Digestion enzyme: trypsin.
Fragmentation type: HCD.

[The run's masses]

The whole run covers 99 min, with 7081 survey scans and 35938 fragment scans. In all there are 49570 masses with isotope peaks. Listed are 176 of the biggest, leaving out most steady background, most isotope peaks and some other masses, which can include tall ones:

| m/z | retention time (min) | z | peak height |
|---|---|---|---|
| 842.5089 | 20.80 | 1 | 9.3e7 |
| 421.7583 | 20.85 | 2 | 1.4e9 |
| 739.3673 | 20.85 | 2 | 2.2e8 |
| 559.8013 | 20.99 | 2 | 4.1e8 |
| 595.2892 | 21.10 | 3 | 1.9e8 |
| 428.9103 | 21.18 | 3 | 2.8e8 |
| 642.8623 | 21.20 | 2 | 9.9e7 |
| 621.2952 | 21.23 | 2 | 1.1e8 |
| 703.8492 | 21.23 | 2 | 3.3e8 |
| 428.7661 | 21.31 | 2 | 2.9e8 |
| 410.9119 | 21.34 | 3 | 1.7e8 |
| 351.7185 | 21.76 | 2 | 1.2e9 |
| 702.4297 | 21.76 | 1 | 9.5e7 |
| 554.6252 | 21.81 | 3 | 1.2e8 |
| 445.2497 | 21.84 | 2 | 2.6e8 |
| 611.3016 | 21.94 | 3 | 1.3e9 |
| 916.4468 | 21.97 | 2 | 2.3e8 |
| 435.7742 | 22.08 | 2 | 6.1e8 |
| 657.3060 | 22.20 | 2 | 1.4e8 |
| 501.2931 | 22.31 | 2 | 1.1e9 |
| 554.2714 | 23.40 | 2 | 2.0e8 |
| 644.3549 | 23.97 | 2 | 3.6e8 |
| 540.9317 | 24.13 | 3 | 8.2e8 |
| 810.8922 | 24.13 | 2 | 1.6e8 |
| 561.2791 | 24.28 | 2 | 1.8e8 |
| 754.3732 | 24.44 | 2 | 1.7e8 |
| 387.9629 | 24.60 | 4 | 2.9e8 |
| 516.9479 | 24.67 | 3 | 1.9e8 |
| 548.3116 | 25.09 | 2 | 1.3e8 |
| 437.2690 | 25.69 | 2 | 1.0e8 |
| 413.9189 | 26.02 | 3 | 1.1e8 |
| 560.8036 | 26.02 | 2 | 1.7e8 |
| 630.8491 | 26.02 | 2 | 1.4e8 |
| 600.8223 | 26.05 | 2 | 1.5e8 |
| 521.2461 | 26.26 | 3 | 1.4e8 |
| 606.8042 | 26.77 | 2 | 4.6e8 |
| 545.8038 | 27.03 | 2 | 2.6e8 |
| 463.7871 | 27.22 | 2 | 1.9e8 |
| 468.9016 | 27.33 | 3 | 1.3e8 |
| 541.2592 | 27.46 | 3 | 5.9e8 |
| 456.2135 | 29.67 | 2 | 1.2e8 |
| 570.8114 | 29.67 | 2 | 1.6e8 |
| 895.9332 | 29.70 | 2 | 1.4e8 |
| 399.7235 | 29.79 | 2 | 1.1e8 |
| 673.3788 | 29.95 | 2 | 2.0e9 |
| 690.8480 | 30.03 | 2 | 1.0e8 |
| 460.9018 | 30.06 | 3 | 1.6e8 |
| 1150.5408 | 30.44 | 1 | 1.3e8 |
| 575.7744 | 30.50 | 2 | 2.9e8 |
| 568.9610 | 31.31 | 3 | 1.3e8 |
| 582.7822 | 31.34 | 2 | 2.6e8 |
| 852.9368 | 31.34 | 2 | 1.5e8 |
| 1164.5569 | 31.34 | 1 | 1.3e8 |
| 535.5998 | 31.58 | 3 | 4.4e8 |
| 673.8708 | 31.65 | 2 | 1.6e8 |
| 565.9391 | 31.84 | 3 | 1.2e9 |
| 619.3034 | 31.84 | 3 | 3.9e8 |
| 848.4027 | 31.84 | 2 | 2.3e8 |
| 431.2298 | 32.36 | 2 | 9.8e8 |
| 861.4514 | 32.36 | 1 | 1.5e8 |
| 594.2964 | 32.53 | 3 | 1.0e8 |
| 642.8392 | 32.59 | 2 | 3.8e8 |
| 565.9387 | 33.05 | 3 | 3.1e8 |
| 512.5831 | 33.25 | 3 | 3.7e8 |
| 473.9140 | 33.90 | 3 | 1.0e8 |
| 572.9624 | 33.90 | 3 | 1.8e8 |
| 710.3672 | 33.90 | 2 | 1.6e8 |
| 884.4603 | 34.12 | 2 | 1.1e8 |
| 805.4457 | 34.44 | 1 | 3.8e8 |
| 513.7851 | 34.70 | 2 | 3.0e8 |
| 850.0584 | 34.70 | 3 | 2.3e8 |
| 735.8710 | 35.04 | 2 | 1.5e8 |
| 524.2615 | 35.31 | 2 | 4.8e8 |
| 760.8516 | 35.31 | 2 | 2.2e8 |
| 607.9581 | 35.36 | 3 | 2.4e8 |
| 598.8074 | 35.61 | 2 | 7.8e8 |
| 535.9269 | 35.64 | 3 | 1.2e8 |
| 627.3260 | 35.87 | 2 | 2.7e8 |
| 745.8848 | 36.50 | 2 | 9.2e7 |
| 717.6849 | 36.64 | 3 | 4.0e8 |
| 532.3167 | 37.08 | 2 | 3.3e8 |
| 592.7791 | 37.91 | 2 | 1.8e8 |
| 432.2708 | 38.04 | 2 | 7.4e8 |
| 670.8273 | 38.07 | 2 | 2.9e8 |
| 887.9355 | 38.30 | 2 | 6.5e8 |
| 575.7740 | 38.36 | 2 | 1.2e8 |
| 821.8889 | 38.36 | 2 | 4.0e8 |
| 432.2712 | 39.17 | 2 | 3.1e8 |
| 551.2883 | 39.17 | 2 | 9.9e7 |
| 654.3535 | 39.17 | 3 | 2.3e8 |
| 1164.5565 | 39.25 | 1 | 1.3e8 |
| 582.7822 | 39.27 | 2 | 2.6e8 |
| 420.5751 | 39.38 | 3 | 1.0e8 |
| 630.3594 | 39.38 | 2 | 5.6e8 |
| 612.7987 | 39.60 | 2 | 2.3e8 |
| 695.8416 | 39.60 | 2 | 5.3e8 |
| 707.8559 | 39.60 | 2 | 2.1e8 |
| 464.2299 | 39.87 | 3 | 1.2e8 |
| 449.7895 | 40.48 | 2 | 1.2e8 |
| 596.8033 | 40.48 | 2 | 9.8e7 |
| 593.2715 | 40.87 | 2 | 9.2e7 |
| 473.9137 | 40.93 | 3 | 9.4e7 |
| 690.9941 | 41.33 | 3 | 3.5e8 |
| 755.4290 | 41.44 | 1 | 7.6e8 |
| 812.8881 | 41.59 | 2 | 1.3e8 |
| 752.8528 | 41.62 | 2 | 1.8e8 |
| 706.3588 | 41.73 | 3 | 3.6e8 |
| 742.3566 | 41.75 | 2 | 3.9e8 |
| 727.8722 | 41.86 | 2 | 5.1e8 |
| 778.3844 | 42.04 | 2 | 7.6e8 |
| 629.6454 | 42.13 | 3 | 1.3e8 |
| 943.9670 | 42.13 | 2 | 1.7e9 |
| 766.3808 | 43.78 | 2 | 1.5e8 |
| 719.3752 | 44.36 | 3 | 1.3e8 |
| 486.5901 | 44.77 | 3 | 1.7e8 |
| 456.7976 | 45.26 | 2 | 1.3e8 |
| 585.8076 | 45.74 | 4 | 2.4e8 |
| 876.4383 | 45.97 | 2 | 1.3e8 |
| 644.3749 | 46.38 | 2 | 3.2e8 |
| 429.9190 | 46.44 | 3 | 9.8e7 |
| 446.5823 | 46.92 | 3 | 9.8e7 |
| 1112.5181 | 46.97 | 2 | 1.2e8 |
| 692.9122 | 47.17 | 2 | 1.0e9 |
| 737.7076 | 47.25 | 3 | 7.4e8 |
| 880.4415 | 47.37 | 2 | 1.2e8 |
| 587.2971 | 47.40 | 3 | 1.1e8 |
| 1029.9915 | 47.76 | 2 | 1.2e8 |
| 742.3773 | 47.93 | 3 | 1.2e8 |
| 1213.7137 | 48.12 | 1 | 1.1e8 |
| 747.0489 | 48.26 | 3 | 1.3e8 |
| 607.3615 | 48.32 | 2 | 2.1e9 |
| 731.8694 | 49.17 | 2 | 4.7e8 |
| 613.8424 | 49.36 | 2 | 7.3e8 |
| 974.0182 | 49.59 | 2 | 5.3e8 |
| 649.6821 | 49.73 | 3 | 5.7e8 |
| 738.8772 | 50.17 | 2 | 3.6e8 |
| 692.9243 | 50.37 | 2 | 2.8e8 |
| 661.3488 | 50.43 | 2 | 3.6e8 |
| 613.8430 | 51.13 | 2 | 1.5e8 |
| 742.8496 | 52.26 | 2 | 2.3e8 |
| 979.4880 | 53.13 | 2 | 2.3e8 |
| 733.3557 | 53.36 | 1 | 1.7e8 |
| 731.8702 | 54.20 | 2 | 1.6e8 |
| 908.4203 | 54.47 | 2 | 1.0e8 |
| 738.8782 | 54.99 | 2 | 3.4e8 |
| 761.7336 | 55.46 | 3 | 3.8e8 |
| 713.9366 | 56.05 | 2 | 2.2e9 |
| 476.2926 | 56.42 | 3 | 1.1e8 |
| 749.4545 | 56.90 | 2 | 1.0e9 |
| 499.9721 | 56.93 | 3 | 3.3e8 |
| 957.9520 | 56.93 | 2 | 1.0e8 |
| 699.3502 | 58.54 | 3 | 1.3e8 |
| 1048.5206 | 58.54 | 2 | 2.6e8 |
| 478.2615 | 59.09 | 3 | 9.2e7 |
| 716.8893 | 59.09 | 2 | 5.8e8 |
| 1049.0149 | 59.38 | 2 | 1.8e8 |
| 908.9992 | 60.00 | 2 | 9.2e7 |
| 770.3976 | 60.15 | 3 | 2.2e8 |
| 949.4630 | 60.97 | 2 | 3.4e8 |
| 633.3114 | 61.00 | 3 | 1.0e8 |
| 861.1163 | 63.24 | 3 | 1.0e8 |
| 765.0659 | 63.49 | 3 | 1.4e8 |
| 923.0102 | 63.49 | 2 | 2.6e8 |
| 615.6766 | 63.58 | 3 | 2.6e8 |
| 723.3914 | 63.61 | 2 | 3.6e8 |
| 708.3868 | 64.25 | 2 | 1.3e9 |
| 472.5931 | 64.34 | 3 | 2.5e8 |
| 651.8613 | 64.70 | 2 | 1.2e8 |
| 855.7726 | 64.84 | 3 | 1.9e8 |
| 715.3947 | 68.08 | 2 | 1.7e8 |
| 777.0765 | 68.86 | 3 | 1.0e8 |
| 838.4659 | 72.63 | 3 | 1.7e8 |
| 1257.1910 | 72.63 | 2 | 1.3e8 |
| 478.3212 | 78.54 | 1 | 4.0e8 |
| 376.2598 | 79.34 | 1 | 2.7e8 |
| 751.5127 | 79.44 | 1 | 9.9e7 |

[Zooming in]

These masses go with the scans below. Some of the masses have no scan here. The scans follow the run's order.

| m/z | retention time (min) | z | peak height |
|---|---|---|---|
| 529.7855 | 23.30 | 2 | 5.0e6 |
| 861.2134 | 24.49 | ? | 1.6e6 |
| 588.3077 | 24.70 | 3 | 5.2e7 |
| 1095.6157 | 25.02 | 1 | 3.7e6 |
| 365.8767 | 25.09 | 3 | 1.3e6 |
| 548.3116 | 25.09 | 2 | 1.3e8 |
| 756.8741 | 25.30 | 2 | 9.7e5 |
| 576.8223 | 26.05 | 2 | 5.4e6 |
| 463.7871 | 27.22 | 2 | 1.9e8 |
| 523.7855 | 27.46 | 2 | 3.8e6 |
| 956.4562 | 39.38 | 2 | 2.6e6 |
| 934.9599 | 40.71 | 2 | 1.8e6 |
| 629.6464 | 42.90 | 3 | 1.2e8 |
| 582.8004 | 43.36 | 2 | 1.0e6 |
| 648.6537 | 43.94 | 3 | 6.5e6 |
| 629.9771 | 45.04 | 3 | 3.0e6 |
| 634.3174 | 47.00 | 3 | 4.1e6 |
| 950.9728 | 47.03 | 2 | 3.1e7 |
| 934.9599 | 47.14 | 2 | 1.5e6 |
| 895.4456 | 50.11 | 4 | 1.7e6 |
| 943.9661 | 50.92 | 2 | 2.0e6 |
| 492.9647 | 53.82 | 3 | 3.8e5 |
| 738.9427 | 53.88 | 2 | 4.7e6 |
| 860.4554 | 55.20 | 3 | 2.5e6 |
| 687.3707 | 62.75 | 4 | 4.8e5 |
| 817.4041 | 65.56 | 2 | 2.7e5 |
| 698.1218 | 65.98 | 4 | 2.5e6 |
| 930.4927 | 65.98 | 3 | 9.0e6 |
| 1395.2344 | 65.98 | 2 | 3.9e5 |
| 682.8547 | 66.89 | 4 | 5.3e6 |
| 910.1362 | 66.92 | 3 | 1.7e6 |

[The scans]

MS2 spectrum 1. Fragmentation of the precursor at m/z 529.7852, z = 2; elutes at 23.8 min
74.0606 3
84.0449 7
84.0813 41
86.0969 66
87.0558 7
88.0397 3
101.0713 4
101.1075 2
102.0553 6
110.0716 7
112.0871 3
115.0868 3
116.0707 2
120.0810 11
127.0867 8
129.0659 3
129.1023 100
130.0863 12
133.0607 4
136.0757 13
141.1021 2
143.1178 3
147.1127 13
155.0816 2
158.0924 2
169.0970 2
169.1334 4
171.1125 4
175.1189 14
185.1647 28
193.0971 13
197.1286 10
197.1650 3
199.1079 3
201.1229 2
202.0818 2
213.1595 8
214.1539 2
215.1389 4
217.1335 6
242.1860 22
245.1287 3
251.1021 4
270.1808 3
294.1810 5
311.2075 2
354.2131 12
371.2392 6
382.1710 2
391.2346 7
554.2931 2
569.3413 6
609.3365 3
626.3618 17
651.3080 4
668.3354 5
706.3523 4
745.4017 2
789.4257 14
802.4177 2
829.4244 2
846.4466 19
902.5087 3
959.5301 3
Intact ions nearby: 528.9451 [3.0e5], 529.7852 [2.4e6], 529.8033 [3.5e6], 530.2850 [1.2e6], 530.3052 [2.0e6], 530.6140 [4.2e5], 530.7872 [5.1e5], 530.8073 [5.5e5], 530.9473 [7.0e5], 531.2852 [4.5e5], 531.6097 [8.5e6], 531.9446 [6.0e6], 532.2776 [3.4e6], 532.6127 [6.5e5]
Ions assigned: 84.0449 -> a1, 84.0813 -> immonium K-NH3, 86.0969 -> immonium L/I, 87.0558 -> immonium N, 101.0713 -> immonium Q, 101.1075 -> immonium K, 120.0810 -> immonium F, 129.1023 -> y1-H2O, 130.0863 -> y1-NH3, 147.1127 -> y1, 197.1286 -> a2, 294.1810 -> y2, 391.2346 -> y3, 554.2931 -> b5, 651.3080 -> b6-NH3, 668.3354 -> b6, 706.3523 -> y6
Best candidate: (-17.03)-QLKSNNPFK [99%]

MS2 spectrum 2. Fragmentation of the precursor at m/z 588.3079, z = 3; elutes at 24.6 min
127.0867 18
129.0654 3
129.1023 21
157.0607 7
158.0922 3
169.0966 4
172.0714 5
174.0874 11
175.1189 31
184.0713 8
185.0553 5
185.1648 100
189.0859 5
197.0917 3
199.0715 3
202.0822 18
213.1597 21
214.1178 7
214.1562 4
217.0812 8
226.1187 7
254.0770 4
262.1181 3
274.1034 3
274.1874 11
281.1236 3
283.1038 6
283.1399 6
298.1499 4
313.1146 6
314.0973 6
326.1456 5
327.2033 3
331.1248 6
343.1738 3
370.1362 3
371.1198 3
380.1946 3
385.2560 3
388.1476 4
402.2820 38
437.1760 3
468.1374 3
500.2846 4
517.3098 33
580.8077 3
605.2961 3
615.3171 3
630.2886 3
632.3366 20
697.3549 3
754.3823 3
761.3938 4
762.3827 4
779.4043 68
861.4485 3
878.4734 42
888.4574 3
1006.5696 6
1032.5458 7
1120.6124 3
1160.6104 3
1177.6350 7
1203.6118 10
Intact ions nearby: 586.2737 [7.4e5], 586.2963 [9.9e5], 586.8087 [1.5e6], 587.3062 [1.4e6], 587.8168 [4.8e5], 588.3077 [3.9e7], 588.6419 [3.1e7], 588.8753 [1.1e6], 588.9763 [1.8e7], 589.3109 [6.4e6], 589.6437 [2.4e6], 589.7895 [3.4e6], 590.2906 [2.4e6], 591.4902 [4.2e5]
Ions assigned: no assignments
Best candidate: unassigned

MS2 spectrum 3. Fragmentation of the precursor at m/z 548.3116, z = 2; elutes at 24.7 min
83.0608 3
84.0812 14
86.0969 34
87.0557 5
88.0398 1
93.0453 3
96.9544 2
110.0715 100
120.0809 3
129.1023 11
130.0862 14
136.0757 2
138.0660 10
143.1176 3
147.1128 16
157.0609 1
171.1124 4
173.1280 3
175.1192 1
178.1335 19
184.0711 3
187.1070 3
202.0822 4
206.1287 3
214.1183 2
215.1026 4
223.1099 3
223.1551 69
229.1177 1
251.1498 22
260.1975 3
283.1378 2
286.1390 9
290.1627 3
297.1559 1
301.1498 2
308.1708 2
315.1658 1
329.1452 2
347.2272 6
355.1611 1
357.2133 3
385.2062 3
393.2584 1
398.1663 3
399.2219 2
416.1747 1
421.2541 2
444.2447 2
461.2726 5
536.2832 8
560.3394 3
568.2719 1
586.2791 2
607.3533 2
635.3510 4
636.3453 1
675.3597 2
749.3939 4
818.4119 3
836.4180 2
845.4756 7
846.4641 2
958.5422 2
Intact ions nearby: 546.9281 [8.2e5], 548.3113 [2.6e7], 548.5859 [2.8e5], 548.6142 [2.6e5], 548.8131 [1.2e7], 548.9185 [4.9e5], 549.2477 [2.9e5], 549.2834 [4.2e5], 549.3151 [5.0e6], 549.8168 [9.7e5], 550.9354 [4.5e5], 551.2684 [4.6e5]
Ions assigned: 84.0812 -> immonium K-NH3, 86.0969 -> immonium L/I, 87.0557 -> immonium N, 88.0398 -> immonium D, 110.0715 -> immonium H, 129.1023 -> y1-H2O, 130.0862 -> y1-NH3, 143.1176 -> int(IG-CO), 147.1128 -> y1, 171.1124 -> int(IG), 184.0711 -> int(NS-H2O), 187.1070 -> int(DV-CO), 202.0822 -> int(NS), 214.1183 -> int(VN), 215.1026 -> int(DV), 223.1551 -> a2, 229.1177 -> int(ID), 251.1498 -> b2, 260.1975 -> y2, 283.1378 -> int(VNS-H2O), 286.1390 -> int(GID), 290.1627 -> b3-H2O, 297.1559 -> int(NSI-H2O), 301.1498 -> int(VNS), 308.1708 -> b3, 315.1658 -> int(NSI), 329.1452 -> int(DVN), 347.2272 -> y3, 385.2062 -> int(GIDV), 393.2584 -> a4, 399.2219 -> int(IGID), 416.1747 -> int(DVNS), 421.2541 -> b4, 444.2447 -> y4-NH3, 461.2726 -> y4, 536.2832 -> b5, 560.3394 -> y5, 607.3533 -> a6, 635.3510 -> b6, 675.3597 -> y6, 749.3939 -> b7, 818.4119 -> b8-H2O, 836.4180 -> b8, 845.4756 -> y8, 958.5422 -> y9
Best candidate: HIGIDVNSIK [99%]

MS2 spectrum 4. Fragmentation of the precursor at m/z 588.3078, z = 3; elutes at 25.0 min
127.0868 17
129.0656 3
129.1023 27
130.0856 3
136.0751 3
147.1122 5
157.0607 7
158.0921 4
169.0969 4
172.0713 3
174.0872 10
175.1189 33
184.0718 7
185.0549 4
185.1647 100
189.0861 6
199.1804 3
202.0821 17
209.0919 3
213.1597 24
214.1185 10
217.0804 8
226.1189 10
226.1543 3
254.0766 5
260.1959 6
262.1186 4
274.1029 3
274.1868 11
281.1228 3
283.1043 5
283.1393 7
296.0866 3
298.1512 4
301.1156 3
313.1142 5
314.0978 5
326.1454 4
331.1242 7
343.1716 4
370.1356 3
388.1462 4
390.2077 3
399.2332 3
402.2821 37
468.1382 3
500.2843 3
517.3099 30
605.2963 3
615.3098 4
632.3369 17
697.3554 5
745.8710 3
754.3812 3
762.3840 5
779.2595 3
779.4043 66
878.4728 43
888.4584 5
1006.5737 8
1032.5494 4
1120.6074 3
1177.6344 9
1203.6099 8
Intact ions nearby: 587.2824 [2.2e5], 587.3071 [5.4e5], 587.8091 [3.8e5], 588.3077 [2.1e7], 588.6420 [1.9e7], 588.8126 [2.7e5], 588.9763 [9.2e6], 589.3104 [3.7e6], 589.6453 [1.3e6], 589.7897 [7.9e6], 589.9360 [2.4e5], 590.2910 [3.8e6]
Ions assigned: no assignments
Best candidate: no confident match

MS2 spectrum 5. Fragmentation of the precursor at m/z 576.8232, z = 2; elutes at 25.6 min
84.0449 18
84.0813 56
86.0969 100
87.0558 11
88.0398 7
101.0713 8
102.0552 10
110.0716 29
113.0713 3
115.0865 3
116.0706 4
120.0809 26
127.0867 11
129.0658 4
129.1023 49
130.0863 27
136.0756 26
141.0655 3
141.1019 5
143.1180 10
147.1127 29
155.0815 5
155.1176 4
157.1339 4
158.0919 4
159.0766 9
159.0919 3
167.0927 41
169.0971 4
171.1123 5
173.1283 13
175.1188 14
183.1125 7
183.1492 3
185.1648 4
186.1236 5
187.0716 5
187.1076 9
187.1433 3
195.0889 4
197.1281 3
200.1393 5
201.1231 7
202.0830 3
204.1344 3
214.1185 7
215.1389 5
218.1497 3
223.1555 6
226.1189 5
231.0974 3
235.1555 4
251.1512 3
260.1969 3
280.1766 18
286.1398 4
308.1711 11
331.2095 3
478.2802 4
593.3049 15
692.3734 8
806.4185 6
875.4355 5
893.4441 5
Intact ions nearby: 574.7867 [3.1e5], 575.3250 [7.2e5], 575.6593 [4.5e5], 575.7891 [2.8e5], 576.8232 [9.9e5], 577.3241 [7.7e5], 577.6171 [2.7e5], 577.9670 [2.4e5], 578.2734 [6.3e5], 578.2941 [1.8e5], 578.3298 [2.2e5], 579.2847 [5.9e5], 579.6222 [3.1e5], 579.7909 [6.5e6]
Ions assigned: 84.0813 -> immonium K-NH3, 86.0969 -> immonium L/I, 87.0558 -> immonium N, 88.0398 -> immonium D, 110.0716 -> immonium H, 129.1023 -> y1-H2O, 130.0863 -> y1-NH3, 143.1180 -> int(IG-CO), 147.1127 -> y1, 167.0927 -> a1, 171.1123 -> int(IG), 173.1283 -> int(SI-CO), 183.1125 -> int(SI-H2O), 186.1236 -> int(VN-CO), 195.0889 -> b1, 201.1231 -> int(SI), 202.0830 -> int(NS), 214.1185 -> int(VN), 260.1969 -> y2, 280.1766 -> a2, 286.1398 -> int(GID), 308.1711 -> b2, 478.2802 -> b4, 593.3049 -> b5, 692.3734 -> b6, 806.4185 -> b7, 875.4355 -> b8-H2O, 893.4441 -> b8
Best candidate: (+57.02)-HIGIDVNSIK [45%]; or H(+57.02)IGIDVNSIK [25%]
Same sequence; the site is what is uncertain.

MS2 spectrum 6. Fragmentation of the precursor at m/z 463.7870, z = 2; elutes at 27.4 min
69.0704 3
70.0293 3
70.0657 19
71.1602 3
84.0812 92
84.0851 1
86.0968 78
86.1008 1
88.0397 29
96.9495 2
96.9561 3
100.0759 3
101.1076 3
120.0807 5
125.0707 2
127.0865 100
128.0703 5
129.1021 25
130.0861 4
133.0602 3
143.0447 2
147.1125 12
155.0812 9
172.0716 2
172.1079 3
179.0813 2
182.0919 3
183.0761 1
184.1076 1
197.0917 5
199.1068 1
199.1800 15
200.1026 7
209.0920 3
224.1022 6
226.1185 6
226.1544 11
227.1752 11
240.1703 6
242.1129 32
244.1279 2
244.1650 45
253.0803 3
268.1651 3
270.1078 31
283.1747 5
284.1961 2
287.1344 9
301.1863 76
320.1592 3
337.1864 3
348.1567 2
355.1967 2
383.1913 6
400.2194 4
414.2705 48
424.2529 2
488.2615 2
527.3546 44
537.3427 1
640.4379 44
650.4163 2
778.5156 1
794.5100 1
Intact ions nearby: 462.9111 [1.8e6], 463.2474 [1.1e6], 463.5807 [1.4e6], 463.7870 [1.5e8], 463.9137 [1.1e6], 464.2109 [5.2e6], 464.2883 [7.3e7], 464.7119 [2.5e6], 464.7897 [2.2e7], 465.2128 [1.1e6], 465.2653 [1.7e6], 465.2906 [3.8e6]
Ions assigned: 70.0657 -> immonium P, 84.0812 -> immonium K-NH3, 86.0968 -> immonium L/I, 101.1076 -> immonium K, 127.0865 -> int(GP-CO), 129.1021 -> y1-H2O, 130.0861 -> y1-NH3, 147.1125 -> y1, 155.0812 -> int(GP), 199.1800 -> int(IL-CO), 226.1544 -> y2-H2O, 227.1752 -> int(IL), 244.1650 -> y2, 268.1651 -> int(LGP), 270.1078 -> b3-NH3, 283.1747 -> y3-H2O, 284.1961 -> int(LLG), 287.1344 -> b3, 301.1863 -> y3, 383.1913 -> b4-NH3, 400.2194 -> b4, 414.2705 -> y4, 527.3546 -> y5, 640.4379 -> y6, 794.5100 -> y8-H2O
Best candidate: NATILLGPK [70%]; or NAITLLGPK [5%]
The peaks leave doubt about the order of one residue pair.

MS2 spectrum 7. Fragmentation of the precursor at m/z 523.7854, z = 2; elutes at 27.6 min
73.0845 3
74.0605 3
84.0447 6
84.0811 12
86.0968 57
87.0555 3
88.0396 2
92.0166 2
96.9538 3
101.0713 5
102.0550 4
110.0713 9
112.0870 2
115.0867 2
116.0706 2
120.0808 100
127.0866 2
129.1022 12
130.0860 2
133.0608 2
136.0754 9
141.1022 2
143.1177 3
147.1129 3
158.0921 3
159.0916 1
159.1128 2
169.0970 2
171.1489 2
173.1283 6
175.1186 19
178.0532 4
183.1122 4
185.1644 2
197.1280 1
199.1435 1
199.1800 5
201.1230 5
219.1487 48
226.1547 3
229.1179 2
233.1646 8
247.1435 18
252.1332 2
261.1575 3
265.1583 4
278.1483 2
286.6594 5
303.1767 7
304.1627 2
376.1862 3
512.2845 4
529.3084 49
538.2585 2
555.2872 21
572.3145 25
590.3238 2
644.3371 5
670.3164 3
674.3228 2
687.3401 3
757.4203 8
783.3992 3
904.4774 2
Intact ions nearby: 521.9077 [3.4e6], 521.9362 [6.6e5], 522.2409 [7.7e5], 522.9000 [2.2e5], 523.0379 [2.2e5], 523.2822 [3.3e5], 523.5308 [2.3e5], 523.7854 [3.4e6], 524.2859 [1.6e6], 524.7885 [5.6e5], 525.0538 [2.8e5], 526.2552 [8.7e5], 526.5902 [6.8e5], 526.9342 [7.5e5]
Ions assigned: 84.0447 -> immonium E-H2O, 86.0968 -> immonium L/I, 88.0396 -> immonium D, 102.0550 -> immonium E, 112.0870 -> immonium R-NH3, 120.0808 -> immonium F, 158.0921 -> y1-NH3, 175.1186 -> y1, 201.1230 -> int(LD-CO), 219.1487 -> a2, 229.1179 -> int(LD), 233.1646 -> int(FL-CO), 247.1435 -> b2, 261.1575 -> int(FL), 278.1483 -> y4-NH3++, 286.6594 -> y4++, 304.1627 -> y2, 376.1862 -> int(FLD), 555.2872 -> y4-NH3, 572.3145 -> b5, 670.3164 -> y5-NH3, 687.3401 -> y5, 783.3992 -> y6-NH3
Best candidate: VFLDPK(+43.01)ER [80%]; or (+43.01)-VFLDPKER [5%]
Same sequence; the site is what is uncertain.

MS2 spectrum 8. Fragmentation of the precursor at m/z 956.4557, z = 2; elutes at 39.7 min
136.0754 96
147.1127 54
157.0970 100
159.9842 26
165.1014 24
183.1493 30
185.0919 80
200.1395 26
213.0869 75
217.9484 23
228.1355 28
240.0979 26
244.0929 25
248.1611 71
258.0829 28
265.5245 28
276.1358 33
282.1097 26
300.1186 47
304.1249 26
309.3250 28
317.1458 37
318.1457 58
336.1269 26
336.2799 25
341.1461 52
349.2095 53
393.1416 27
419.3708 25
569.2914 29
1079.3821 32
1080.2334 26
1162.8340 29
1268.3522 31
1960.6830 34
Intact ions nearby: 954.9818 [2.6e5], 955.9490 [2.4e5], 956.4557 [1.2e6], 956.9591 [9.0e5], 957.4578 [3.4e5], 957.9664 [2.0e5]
Ions assigned: 136.0754 -> immonium Y, 147.1127 -> y1, 157.0970 -> a2, 185.0919 -> b2, 200.1395 -> int(NL-CO), 213.0869 -> int(PD), 228.1355 -> int(NL), 244.0929 -> int(DQ), 248.1611 -> y2, 276.1358 -> int(FQ), 282.1097 -> b3-H2O, 300.1186 -> b3, 341.1461 -> int(PDQ), 349.2095 -> y3, 393.1416 -> int(GDGY), 569.2914 -> y5
Best candidate: SPDQQNLIFQGDGYTTK [65%]

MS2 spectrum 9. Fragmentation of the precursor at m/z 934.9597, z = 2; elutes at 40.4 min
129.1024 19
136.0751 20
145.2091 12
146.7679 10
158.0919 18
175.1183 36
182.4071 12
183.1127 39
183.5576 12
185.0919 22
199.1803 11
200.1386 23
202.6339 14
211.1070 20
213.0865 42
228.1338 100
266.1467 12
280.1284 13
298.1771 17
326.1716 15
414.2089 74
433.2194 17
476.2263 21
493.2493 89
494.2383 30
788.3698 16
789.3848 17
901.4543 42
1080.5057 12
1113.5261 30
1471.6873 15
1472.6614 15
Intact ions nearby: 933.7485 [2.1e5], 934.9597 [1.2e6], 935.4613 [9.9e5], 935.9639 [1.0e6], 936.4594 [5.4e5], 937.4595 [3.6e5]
Ions assigned: 136.0751 -> immonium Y, 158.0919 -> y1-NH3, 175.1183 -> y1, 185.0919 -> int(PS), 200.1386 -> a2, 211.1070 -> b2-NH3, 213.0865 -> int(PD), 228.1338 -> b2, 280.1284 -> int(PE(-18.01)A), 326.1716 -> int(PDI), 414.2089 -> y4, 493.2493 -> y5-H2O, 494.2383 -> y5-NH3, 788.3698 -> y7, 901.4543 -> y8, 1113.5261 -> y10, 1471.6873 -> y14
Best candidate: LNIGPSSSPDIYNPE(-18.01)AGR [35%]

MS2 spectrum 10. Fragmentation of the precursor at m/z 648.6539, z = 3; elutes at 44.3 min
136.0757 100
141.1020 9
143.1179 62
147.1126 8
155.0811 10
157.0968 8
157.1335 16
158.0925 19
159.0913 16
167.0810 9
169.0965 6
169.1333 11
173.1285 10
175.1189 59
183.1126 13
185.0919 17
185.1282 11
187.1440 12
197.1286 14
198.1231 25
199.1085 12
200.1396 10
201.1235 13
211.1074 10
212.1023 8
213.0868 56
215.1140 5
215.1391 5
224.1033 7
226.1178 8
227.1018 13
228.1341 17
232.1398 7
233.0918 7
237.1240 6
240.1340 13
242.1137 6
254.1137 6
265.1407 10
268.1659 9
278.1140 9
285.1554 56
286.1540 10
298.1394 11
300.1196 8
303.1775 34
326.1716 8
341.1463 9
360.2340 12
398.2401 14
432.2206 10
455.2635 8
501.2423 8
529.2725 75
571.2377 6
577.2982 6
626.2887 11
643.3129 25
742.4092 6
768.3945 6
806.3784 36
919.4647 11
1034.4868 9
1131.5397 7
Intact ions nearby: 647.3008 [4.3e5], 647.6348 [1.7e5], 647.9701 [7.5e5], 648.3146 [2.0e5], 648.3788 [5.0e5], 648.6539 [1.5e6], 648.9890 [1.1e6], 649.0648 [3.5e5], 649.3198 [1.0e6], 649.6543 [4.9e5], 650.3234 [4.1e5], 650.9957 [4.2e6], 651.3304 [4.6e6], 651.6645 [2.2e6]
Ions assigned: 136.0757 -> immonium Y, 143.1179 -> a1, 155.0811 -> int(GP), 157.0968 -> int(PS-CO), 158.0925 -> y1-NH3, 167.0810 -> int(PS-H2O), 175.1189 -> y1, 185.0919 -> int(PS), 199.1085 -> int(PE-CO), 200.1396 -> int(NI-CO), 212.1023 -> int(NP), 213.0868 -> int(PD), 215.1140 -> y2-NH3, 224.1033 -> int(GPS-H2O), 227.1018 -> int(PE), 228.1341 -> int(NI), 232.1398 -> y2, 242.1137 -> int(GPS), 265.1407 -> y5++, 268.1659 -> int(IGP), 278.1140 -> int(YN), 285.1554 -> b2, 286.1540 -> y3-NH3, 298.1394 -> int(PEA), 300.1196 -> int(SPD), 303.1775 -> y3, 326.1716 -> int(PDI), 341.1463 -> int(NPE), 398.2401 -> b3, 432.2206 -> y4, 455.2635 -> b4, 529.2725 -> y5, 571.2377 -> int(PSSSPD), 626.2887 -> y6-NH3, 643.3129 -> y6, 806.3784 -> y7, 919.4647 -> y8, 1034.4868 -> y9, 1131.5397 -> y10
Best candidate: (+57.02)-LNIGPSSSPDIYNPEAGR [70%]

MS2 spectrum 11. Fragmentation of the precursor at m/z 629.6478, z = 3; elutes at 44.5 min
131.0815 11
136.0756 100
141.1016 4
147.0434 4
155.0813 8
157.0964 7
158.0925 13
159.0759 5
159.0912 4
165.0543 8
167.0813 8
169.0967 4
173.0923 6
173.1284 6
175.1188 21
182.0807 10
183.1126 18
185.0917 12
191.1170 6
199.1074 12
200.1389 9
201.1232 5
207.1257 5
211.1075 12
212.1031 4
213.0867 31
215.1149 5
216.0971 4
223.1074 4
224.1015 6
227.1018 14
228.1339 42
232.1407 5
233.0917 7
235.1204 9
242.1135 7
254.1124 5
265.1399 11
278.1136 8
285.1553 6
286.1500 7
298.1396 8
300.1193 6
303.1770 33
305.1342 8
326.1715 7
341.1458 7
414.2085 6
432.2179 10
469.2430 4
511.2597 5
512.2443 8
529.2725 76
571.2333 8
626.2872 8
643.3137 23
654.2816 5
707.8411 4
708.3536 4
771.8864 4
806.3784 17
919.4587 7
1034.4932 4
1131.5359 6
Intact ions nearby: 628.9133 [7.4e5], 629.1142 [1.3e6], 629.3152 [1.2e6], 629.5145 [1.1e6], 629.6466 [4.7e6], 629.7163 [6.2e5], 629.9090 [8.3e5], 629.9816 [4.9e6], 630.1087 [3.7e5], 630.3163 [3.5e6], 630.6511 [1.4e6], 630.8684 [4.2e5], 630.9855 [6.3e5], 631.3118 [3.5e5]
Ions assigned: 136.0756 -> immonium Y, 155.0813 -> int(GP), 157.0964 -> int(PS-CO), 158.0925 -> y1-NH3, 167.0813 -> int(PS-H2O), 175.1188 -> y1, 185.0917 -> int(PS), 199.1074 -> int(PE-CO), 200.1389 -> a2, 211.1075 -> b2-NH3, 212.1031 -> int(NP), 213.0867 -> int(PD), 215.1149 -> y2-NH3, 224.1015 -> int(GPS-H2O), 227.1018 -> int(PE), 228.1339 -> b2, 232.1407 -> y2, 242.1135 -> int(GPS), 265.1399 -> y5++, 278.1136 -> int(YN), 285.1553 -> int(NIG), 286.1500 -> y3-NH3, 298.1396 -> int(PEA), 300.1193 -> int(SPD), 303.1770 -> y3, 326.1715 -> int(PDI), 341.1458 -> int(NPE), 414.2085 -> y4-H2O, 432.2179 -> y4, 511.2597 -> y5-H2O, 512.2443 -> y5-NH3, 529.2725 -> y5, 571.2333 -> int(PSSSPD), 626.2872 -> y6-NH3, 643.3137 -> y6, 806.3784 -> y7, 919.4587 -> y8, 1034.4932 -> y9, 1131.5359 -> y10
Best candidate: LNIGPSSSPDIYNPEAGR [99%]

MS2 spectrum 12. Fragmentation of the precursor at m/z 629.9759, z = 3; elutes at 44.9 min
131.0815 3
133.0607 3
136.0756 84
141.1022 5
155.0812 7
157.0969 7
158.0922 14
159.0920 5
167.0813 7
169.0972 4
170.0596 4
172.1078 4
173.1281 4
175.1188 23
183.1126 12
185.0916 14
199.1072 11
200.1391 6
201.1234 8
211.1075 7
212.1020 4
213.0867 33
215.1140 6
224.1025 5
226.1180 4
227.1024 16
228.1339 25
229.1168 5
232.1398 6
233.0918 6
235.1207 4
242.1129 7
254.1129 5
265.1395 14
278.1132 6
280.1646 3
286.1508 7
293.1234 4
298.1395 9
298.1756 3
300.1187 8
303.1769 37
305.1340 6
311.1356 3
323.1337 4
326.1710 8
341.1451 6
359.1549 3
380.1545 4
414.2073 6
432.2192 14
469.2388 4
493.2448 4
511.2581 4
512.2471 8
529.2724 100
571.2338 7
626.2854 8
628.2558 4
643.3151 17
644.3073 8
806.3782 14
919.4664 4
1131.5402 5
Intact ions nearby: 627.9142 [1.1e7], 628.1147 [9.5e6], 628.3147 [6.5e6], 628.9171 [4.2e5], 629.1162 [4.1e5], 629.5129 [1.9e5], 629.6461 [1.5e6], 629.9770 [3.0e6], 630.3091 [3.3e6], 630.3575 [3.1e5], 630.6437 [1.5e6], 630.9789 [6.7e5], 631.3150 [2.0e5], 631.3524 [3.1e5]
Ions assigned: 136.0756 -> immonium Y, 155.0812 -> int(GP), 157.0969 -> int(PS-CO), 158.0922 -> y1-NH3, 167.0813 -> int(PS-H2O), 175.1188 -> y1, 185.0916 -> int(PS), 199.1072 -> int(PE-CO), 201.1234 -> a2, 211.1075 -> b2-H2O, 212.1020 -> int(NP), 213.0867 -> int(PD), 215.1140 -> y2-NH3, 224.1025 -> int(GPS-H2O), 227.1024 -> int(PE), 229.1168 -> b2, 232.1398 -> y2, 242.1129 -> int(GPS), 265.1395 -> y5++, 278.1132 -> int(YN), 286.1508 -> y3-NH3, 298.1395 -> int(PEA), 300.1187 -> int(SPD), 303.1769 -> y3, 323.1337 -> int(NPE-H2O), 326.1710 -> int(PDI), 341.1451 -> int(NPE), 359.1549 -> int(PSSS), 414.2073 -> y4-H2O, 432.2192 -> y4, 511.2581 -> y5-H2O, 512.2471 -> y5-NH3, 529.2724 -> y5, 571.2338 -> int(PSSSPD), 626.2854 -> y6-NH3, 643.3151 -> y6, 806.3782 -> y7, 919.4664 -> y8, 1131.5402 -> y10
Best candidate: LN(+0.98)IGPSSSPDIYNPEAGR [30%]; or LNIGPSSSPDIYNPEAGR at M+1 [25%]

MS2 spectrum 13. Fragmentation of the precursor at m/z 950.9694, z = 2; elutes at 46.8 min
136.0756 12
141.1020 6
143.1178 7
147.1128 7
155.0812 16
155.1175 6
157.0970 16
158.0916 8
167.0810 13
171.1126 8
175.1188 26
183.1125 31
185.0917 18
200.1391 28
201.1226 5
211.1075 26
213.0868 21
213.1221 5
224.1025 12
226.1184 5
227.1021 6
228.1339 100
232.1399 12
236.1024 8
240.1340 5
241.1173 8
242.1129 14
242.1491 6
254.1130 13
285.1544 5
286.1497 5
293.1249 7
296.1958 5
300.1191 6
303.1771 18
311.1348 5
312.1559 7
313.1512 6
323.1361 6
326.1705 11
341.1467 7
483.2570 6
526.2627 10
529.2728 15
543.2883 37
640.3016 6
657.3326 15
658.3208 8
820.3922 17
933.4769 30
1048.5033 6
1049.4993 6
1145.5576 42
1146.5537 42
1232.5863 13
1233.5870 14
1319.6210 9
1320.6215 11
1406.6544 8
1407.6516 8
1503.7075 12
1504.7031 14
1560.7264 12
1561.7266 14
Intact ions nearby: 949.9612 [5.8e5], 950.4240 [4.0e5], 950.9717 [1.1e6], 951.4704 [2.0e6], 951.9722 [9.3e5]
Against scan 11, the neutral mass is about 14.00 Da heavier. Shared peaks include scan 11's b2, y1, y2 and y3. Moved by the same mass: scan 11's y5 to 543.2883, y7 to 820.3922, y8 to 933.4769, y9 to 1048.5033, y10 to 1145.5576.
Ions assigned: 136.0756 -> immonium Y, 143.1178 -> int(IG-CO), 155.0812 -> int(GP), 157.0970 -> int(PS-CO), 158.0916 -> y1-NH3, 167.0810 -> int(PS-H2O), 171.1126 -> int(IG), 175.1188 -> y1, 185.0917 -> int(PS), 200.1391 -> a2, 211.1075 -> b2-NH3, 213.0868 -> int(PD), 213.1221 -> int(PE(+14.02)-CO), 224.1025 -> int(GPS-H2O), 228.1339 -> b2, 232.1399 -> y2, 241.1173 -> int(PE(+14.02)), 242.1129 -> int(GPS), 285.1544 -> int(NIG), 286.1497 -> y3-NH3, 300.1191 -> int(SPD), 303.1771 -> y3, 312.1559 -> int(PE(+14.02)A), 326.1705 -> int(PDI), 526.2627 -> y5-NH3, 543.2883 -> y5, 640.3016 -> y6-NH3, 657.3326 -> y6, 820.3922 -> y7, 933.4769 -> y8, 1048.5033 -> y9, 1049.4993 -> y9 13C, 1145.5576 -> y10, 1146.5537 -> y10 13C, 1232.5863 -> y11, 1233.5870 -> y11 13C, 1319.6210 -> y12, 1320.6215 -> y12 13C, 1406.6544 -> y13, 1407.6516 -> y13 13C, 1503.7075 -> y14, 1504.7031 -> y14 13C, 1560.7264 -> y15, 1561.7266 -> y15 13C
Best candidate: LNIGPSSSPDIYNPE(+14.02)AGR [90%]

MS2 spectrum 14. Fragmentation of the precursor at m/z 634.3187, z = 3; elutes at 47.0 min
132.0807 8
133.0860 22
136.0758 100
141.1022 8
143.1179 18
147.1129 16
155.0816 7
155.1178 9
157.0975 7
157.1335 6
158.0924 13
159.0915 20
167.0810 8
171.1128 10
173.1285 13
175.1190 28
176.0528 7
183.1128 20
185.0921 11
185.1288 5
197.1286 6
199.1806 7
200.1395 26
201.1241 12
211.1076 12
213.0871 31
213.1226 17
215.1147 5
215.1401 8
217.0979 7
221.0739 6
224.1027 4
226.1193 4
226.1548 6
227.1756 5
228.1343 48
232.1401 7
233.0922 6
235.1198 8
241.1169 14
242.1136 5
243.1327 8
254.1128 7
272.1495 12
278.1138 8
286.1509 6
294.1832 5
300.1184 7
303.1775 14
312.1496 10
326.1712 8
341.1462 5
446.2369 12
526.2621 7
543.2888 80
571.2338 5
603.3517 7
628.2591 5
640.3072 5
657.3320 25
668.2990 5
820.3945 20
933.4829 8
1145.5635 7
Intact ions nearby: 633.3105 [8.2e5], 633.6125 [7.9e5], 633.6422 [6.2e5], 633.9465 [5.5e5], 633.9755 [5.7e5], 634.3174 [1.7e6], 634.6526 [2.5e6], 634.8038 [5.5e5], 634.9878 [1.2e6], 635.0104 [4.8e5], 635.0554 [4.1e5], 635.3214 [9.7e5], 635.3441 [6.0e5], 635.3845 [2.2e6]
The same neutral mass as scan 13, at another charge and at about the same time. Shared peaks include that scan's y1, y2, y3, y5, y6, y7, y8 and y10.
Ions assigned: 136.0758 -> immonium Y, 143.1179 -> int(IG-CO), 155.0816 -> int(GP), 157.0975 -> int(PS-CO), 158.0924 -> y1-NH3, 167.0810 -> int(PS-H2O), 171.1128 -> int(IG), 175.1190 -> y1, 185.0921 -> int(PS), 200.1395 -> a2, 211.1076 -> b2-NH3, 213.0871 -> int(PD), 213.1226 -> int(PE(+14.02)-CO), 215.1147 -> y2-NH3, 224.1027 -> int(GPS-H2O), 228.1343 -> b2, 232.1401 -> y2, 241.1169 -> int(PE(+14.02)), 242.1136 -> int(GPS), 272.1495 -> y5++, 278.1138 -> int(YN), 286.1509 -> y3-NH3, 300.1184 -> int(SPD), 303.1775 -> y3, 326.1712 -> int(PDI), 446.2369 -> y4, 526.2621 -> y5-NH3, 543.2888 -> y5, 571.2338 -> int(PSSSPD), 640.3072 -> y6-NH3, 657.3320 -> y6, 820.3945 -> y7, 933.4829 -> y8, 1145.5635 -> y10
Best candidate: LNIGPSSSPDIYNPE(+14.02)AGR [90%]

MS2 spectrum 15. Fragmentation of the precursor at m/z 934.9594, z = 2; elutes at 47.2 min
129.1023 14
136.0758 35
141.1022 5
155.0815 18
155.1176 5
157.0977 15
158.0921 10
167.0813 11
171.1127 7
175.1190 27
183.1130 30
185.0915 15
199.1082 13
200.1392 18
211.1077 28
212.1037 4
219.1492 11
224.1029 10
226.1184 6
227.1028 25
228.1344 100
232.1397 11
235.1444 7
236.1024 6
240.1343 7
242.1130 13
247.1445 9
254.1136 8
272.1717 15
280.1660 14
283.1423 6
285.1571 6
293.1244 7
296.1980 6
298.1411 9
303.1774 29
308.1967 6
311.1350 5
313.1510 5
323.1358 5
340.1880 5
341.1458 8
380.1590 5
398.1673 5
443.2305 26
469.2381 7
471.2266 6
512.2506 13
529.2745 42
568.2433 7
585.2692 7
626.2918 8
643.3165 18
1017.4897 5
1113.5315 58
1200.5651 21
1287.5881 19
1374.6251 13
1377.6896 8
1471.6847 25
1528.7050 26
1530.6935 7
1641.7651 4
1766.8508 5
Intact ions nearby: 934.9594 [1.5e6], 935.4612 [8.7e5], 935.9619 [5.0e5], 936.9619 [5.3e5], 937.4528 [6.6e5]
Compared with scan 11, this peptide measures about 18.02 Da lighter. The peaks in common include that scan's b2, y1, y2, y3, y5 and y6. Moved by the same mass: scan 11's y10 to 1113.5315.
Ions assigned: 136.0758 -> immonium Y, 155.0815 -> int(GP), 157.0977 -> int(PS-CO), 158.0921 -> y1-NH3, 167.0813 -> int(PS-H2O), 171.1127 -> int(IG), 175.1190 -> y1, 185.0915 -> int(PS), 199.1082 -> int(PE-CO), 200.1392 -> a2, 211.1077 -> b2-NH3, 212.1037 -> int(NP), 224.1029 -> int(GPS-H2O), 227.1028 -> int(PE), 228.1344 -> b2, 232.1397 -> y2, 242.1130 -> int(GPS), 285.1571 -> int(NIG), 298.1411 -> int(PEA), 303.1774 -> y3, 323.1358 -> int(NPE-H2O), 341.1458 -> int(NPE), 471.2266 -> int(PD(-18.01)IY), 512.2506 -> y5-NH3, 529.2745 -> y5, 585.2692 -> int(PD(-18.01)IYN), 626.2918 -> y6-NH3, 643.3165 -> y6, 1113.5315 -> y10, 1200.5651 -> y11, 1287.5881 -> y12, 1374.6251 -> y13, 1471.6847 -> y14, 1528.7050 -> y15
Best candidate: LNIGPSSSPD(-18.01)IYNPEAGR [85%]

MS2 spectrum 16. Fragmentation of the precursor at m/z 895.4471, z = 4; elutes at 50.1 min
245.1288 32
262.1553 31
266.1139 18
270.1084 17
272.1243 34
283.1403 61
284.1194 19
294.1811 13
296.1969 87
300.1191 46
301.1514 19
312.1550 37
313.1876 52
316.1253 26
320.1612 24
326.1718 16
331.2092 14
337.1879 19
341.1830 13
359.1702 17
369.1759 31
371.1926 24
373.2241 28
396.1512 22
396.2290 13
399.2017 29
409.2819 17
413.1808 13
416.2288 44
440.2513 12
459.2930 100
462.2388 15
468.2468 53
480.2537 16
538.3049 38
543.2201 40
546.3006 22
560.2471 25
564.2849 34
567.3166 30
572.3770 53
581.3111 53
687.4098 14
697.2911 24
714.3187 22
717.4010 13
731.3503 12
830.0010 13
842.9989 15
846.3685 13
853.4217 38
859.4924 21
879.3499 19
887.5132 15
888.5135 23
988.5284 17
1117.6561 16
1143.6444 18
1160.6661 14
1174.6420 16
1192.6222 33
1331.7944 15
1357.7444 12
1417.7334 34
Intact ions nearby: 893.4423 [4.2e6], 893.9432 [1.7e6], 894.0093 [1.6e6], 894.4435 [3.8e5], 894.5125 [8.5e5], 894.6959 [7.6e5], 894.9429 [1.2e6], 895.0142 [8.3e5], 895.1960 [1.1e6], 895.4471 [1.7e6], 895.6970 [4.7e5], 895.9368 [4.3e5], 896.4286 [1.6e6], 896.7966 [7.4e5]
Ions assigned: 270.1084 -> int(GDP), 272.1243 -> b3, 283.1403 -> int(PQG), 296.1969 -> int(PVV), 300.1191 -> int(SPD), 312.1550 -> int(DPV), 313.1876 -> int(PSK), 326.1718 -> int(DLP), 341.1830 -> a4, 369.1759 -> b4, 409.2819 -> int(PVVI), 440.2513 -> a5, 459.2930 -> y4, 468.2468 -> b5, 567.3166 -> b6, 572.3770 -> y5, 687.4098 -> y6, 859.4924 -> y8, 988.5284 -> y9, 1192.6222 -> y11, 1417.7334 -> y13
Best candidate: VGDPVVISPDVTNEQAKDM(+15.99)FPQGFETADLPSKK at M+3 [85%]

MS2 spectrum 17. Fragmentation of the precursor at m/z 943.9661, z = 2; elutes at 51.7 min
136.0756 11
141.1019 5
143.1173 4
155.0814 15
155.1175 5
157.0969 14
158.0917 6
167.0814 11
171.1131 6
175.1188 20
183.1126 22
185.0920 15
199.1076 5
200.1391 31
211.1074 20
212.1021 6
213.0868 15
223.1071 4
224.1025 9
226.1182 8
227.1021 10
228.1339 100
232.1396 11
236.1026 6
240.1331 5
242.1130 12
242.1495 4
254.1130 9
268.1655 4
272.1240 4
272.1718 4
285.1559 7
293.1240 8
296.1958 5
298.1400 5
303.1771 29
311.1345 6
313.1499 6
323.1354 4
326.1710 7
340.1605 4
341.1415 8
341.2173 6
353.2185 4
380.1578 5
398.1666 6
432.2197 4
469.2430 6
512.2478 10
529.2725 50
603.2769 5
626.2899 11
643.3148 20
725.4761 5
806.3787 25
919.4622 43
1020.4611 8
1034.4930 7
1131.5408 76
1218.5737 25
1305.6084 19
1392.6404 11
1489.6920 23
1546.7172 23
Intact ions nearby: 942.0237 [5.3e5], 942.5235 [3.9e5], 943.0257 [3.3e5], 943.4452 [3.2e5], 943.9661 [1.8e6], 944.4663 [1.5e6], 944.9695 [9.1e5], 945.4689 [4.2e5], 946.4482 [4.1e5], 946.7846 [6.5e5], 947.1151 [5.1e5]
The same neutral mass as scan 11, in a different charge state, but 7 min later. Recurring here: that scan's y3, y4, y5, y6, y7, y8, y9 and y10.
Ions assigned: 136.0756 -> immonium Y, 143.1173 -> int(IG-CO), 155.0814 -> int(GP), 157.0969 -> int(PS-CO), 158.0917 -> y1-NH3, 167.0814 -> int(PS-H2O), 171.1131 -> int(IG), 175.1188 -> y1, 185.0920 -> int(PS), 199.1076 -> int(PE-CO), 200.1391 -> a2, 211.1074 -> b2-NH3, 212.1021 -> int(NP), 213.0868 -> int(PD), 224.1025 -> int(GPS-H2O), 227.1021 -> int(PE), 228.1339 -> b2, 232.1396 -> y2, 242.1130 -> int(GPS), 254.1130 -> int(PSS-H2O), 268.1655 -> int(IGP), 272.1240 -> int(PSS), 285.1559 -> int(NIG), 298.1400 -> int(PEA), 303.1771 -> y3, 326.1710 -> int(PDI), 341.2173 -> b3, 432.2197 -> y4, 512.2478 -> y5-NH3, 529.2725 -> y5, 603.2769 -> int(PDIYN), 626.2899 -> y6-NH3, 643.3148 -> y6, 806.3787 -> y7, 919.4622 -> y8, 1034.4930 -> y9, 1131.5408 -> y10, 1218.5737 -> y11, 1305.6084 -> y12, 1392.6404 -> y13, 1489.6920 -> y14, 1546.7172 -> y15
Best candidate: LNIGPSSSPDIYNPEAGR [99%]

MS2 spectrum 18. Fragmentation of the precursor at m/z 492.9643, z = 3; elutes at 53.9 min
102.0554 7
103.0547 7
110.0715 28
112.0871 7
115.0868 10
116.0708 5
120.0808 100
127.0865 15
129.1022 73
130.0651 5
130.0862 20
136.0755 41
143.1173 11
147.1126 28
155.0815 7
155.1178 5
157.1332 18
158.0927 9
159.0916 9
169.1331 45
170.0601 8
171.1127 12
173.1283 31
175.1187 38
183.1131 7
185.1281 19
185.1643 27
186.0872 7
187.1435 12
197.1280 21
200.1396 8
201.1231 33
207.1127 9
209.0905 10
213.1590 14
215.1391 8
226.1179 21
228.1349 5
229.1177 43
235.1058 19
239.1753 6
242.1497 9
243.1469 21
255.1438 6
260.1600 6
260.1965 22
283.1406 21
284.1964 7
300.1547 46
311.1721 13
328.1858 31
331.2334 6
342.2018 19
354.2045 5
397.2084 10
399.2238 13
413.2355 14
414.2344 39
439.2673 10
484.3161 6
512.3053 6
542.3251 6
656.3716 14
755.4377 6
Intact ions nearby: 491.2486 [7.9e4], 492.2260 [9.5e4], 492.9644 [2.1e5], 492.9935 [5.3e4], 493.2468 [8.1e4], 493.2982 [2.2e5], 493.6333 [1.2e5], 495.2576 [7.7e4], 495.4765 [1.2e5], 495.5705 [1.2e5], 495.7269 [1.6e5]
Ions assigned: 185.1643 -> a2, 213.1590 -> b2, 242.1497 -> y2-H2O, 260.1600 -> y2, 300.1547 -> y3-NH3, 328.1858 -> b3, 397.2084 -> y4-NH3, 414.2344 -> y4, 512.3053 -> b5, 542.3251 -> y5, 656.3716 -> y6, 755.4377 -> y7
Best candidate: VLDLAIPVNKPGQL [99%]

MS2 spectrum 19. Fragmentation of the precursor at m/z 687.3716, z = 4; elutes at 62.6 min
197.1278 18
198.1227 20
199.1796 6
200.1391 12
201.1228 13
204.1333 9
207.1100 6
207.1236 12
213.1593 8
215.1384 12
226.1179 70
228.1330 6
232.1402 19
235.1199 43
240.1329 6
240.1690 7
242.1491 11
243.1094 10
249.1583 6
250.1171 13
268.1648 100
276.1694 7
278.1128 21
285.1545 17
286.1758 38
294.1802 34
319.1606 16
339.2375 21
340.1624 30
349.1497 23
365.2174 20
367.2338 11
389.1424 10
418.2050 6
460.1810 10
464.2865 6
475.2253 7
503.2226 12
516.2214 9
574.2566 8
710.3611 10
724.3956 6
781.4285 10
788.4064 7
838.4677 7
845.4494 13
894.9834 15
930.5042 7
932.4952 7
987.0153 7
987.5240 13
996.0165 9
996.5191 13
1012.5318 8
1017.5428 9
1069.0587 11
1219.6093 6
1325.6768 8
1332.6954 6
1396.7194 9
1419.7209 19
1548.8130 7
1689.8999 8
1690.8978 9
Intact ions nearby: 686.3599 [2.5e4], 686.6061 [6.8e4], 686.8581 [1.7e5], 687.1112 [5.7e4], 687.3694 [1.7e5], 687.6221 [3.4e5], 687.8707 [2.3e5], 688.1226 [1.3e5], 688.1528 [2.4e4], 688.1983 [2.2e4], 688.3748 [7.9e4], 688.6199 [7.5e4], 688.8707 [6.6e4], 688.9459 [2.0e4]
Ions assigned: 242.1491 -> int(AVA), 268.1648 -> b3-H2O, 276.1694 -> y2-H2O, 286.1758 -> b3, 294.1802 -> y2, 340.1624 -> int(PQN), 349.1497 -> int(NYA), 365.2174 -> y3, 367.2338 -> b4-H2O, 464.2865 -> y4, 503.2226 -> int(PQNY), 574.2566 -> int(PQNYA), 710.3611 -> y12++, 724.3956 -> b7, 845.4494 -> y15++, 894.9834 -> y16++, 930.5042 -> y17++, 1017.5428 -> y8, 1069.0587 -> y19++, 1219.6093 -> y10, 1332.6954 -> y11, 1419.7209 -> y12, 1689.8999 -> y15, 1690.8978 -> y15 13C
Best candidate: ALTVPQNYAVAAKSLSDRFSYVAFK [99%]

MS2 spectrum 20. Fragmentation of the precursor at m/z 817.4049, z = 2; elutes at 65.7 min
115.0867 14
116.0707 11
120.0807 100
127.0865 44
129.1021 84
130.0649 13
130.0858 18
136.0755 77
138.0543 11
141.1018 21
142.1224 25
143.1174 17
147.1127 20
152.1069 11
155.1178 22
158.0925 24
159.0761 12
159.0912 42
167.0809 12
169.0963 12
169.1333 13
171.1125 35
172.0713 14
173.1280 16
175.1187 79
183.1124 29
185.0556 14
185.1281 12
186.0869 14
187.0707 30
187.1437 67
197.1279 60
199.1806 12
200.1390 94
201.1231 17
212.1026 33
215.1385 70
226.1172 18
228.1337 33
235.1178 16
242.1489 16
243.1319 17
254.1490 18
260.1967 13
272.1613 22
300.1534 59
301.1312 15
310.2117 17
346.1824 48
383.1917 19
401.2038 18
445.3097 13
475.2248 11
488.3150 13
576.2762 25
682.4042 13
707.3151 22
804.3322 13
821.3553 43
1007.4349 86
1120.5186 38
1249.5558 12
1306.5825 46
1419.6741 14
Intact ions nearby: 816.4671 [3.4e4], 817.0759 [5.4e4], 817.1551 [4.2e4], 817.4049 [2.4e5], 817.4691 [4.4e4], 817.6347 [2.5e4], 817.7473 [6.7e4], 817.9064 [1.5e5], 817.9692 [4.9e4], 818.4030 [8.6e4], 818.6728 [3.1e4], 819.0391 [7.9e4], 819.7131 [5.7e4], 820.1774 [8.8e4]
Ions assigned: 158.0925 -> y1-NH3, 159.0912 -> immonium W, 175.1187 -> y1, 187.1437 -> a2, 197.1279 -> b2-H2O, 215.1385 -> b2, 254.1490 -> int(TLG-H2O), 272.1613 -> int(TLG), 300.1534 -> int(LGE), 310.2117 -> b3-H2O, 346.1824 -> y3, 401.2038 -> int(TLGE), 475.2248 -> y4, 576.2762 -> y5, 707.3151 -> y6, 804.3322 -> y7-NH3, 821.3553 -> y7, 1007.4349 -> y8, 1120.5186 -> y9, 1249.5558 -> y10, 1306.5825 -> y11, 1419.6741 -> y12
Best candidate: LTLGEIWNMTEGNR [99%]

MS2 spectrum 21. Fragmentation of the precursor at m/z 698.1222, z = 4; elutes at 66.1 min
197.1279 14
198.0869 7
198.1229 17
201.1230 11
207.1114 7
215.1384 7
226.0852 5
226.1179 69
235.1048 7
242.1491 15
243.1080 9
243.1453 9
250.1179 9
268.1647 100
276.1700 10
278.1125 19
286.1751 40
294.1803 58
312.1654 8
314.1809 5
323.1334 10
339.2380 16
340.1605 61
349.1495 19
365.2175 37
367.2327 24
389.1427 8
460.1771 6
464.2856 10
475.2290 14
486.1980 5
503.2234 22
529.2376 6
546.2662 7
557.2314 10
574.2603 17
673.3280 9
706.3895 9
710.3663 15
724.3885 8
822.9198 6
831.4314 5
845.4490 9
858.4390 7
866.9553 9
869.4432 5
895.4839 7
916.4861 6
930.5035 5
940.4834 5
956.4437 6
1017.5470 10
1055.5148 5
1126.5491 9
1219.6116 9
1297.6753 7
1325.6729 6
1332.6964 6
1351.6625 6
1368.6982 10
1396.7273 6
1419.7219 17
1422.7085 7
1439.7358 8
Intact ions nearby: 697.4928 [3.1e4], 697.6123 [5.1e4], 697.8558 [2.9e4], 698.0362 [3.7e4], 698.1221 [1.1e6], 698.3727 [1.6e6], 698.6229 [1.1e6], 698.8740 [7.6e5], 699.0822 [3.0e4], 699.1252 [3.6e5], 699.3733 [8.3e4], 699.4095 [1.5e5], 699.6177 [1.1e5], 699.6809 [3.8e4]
Relative to scan 19, the neutral mass is about 43.00 Da heavier. Recurring here: scan 19's y2, y3, y4, y8, y10, y11, y12 and y12++. Shifted by that mass, divided by the ion's charge: scan 19's y15++ to 866.9553, y16++ to 916.4861.
Ions assigned: 197.1279 -> int(VP), 198.1229 -> int(PQ-CO), 201.1230 -> int(TV), 207.1114 -> int(YA-CO), 215.1384 -> int(LT), 226.1179 -> int(PQ), 235.1048 -> int(YA), 242.1491 -> int(AVA), 243.1080 -> int(QN), 243.1453 -> int(AK(+43.01)), 250.1179 -> int(NY-CO), 268.1647 -> b3-H2O, 276.1700 -> y2-H2O, 278.1125 -> int(NY), 286.1751 -> b3, 294.1803 -> y2, 314.1809 -> y5++, 340.1605 -> int(PQN), 349.1495 -> int(NYA), 365.2175 -> y3, 367.2327 -> b4-H2O, 464.2856 -> y4, 503.2234 -> int(PQNY), 574.2603 -> int(PQNYA), 673.3280 -> int(PQNYAV), 706.3895 -> b7-H2O, 710.3663 -> y12++, 724.3885 -> b7, 822.9198 -> y14-NH3++, 831.4314 -> y14++, 858.4390 -> y15-NH3++, 866.9553 -> y15++, 869.4432 -> b8-H2O, 916.4861 -> y16++, 940.4834 -> b9-H2O, 1017.5470 -> y8, 1219.6116 -> y10, 1332.6964 -> y11, 1419.7219 -> y12
Best candidate: ALTVPQNYAVAAK(+43.01)SLSDRFSYVAFK [85%]

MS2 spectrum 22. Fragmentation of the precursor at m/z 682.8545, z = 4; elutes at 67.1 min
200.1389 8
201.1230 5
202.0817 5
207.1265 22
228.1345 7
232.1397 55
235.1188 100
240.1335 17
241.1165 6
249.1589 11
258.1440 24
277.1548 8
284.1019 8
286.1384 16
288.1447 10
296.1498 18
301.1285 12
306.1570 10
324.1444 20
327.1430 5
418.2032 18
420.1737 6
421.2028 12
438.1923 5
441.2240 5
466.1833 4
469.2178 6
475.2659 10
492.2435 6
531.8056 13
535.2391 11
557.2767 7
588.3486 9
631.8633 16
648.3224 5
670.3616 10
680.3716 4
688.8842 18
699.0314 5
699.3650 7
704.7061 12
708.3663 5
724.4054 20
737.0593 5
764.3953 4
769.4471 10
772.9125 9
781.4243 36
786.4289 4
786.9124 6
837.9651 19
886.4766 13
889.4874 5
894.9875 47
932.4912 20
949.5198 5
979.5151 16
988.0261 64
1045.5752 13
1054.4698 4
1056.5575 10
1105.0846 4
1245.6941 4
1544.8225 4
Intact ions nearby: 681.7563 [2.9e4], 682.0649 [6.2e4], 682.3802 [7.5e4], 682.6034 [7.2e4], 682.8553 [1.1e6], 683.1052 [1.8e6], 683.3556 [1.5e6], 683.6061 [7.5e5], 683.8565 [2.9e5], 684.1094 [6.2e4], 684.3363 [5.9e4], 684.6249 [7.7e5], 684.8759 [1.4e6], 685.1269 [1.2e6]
Ions assigned: 200.1389 -> int(NI-CO), 201.1230 -> int(SL), 202.0817 -> int(NS), 228.1345 -> int(NI), 232.1397 -> y2, 235.1188 -> int(PH), 249.1589 -> int(IY-CO), 258.1440 -> a3, 277.1548 -> int(IY), 286.1384 -> b3, 296.1498 -> int(HW-CO), 301.1285 -> int(WN), 306.1570 -> int(APH), 324.1444 -> int(HW), 418.2032 -> y4, 469.2178 -> int(YAPH), 475.2659 -> y8++, 531.8056 -> y9++, 535.2391 -> int(PHWN), 557.2767 -> y5-NH3, 588.3486 -> y10++, 631.8633 -> y11++, 648.3224 -> int(PHWNI), 670.3616 -> y6-NH3, 680.3716 -> y12-NH3++, 688.8842 -> y12++, 704.7061 -> y18+++, 724.4054 -> y13++, 737.0593 -> y19+++, 772.9125 -> y14-NH3++, 781.4243 -> y14++, 837.9651 -> y15++, 886.4766 -> y16-NH3++, 894.9875 -> y16++, 932.4912 -> y8-NH3, 949.5198 -> y8, 979.5151 -> y17-NH3++, 988.0261 -> y17++, 1045.5752 -> y9-NH3, 1054.4698 -> b9, 1056.5575 -> y18++, 1105.0846 -> y19++, 1245.6941 -> y11-NH3, 1544.8225 -> y14-NH3
Best candidate: N(+0.98)GIYAPHWNINANSLLYVIRGEGR [95%]

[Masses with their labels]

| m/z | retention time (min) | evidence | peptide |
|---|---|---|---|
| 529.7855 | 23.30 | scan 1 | (-17.03)-QLKSNNPFK |
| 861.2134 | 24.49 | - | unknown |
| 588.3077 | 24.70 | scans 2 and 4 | unknown |
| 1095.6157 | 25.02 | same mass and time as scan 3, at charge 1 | HIGIDVNSIK |
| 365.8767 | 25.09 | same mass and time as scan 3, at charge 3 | HIGIDVNSIK |
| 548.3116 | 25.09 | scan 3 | HIGIDVNSIK |
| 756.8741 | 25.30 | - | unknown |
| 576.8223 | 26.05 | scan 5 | (+57.02)-HIGIDVNSIK (only a guess) |
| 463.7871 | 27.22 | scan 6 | NATILLGPK (uncertain) |
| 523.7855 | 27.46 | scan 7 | VFLDPK(+43.01)ER (site uncertain) |
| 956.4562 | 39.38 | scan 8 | SPDQQNLIFQGDGYTTK (uncertain) |
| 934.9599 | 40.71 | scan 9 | LNIGPSSSPDIYNPE(-18.01)AGR (only a guess) |
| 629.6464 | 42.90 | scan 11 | LNIGPSSSPDIYNPEAGR |
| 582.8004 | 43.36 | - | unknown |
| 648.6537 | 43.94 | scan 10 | (+57.02)-LNIGPSSSPDIYNPEAGR (uncertain) |
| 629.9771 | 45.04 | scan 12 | LN(+0.98)IGPSSSPDIYNPEAGR (only a guess) |
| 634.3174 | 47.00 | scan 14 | LNIGPSSSPDIYNPE(+14.02)AGR |
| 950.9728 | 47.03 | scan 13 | LNIGPSSSPDIYNPE(+14.02)AGR |
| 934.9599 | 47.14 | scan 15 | LNIGPSSSPD(-18.01)IYNPEAGR |
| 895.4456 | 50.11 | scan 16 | VGDPVVISPDVTNEQAKDM(+15.99)FPQGFETADLPSKK at M+3 |
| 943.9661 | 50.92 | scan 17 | LNIGPSSSPDIYNPEAGR |
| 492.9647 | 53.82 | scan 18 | VLDLAIPVNKPGQL |
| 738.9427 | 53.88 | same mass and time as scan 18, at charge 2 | VLDLAIPVNKPGQL |
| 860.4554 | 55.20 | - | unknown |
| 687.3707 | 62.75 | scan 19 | ALTVPQNYAVAAKSLSDRFSYVAFK |
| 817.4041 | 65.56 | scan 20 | LTLGEIWNMTEGNR |
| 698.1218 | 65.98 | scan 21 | ALTVPQNYAVAAK(+43.01)SLSDRFSYVAFK |
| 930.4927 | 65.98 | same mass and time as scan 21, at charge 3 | ALTVPQNYAVAAK(+43.01)SLSDRFSYVAFK |
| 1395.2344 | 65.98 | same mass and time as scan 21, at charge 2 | ALTVPQNYAVAAK(+43.01)SLSDRFSYVAFK |
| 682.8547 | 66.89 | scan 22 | N(+0.98)GIYAPHWNINANSLLYVIRGEGR |
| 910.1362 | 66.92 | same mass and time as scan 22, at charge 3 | N(+0.98)GIYAPHWNINANSLLYVIRGEGR |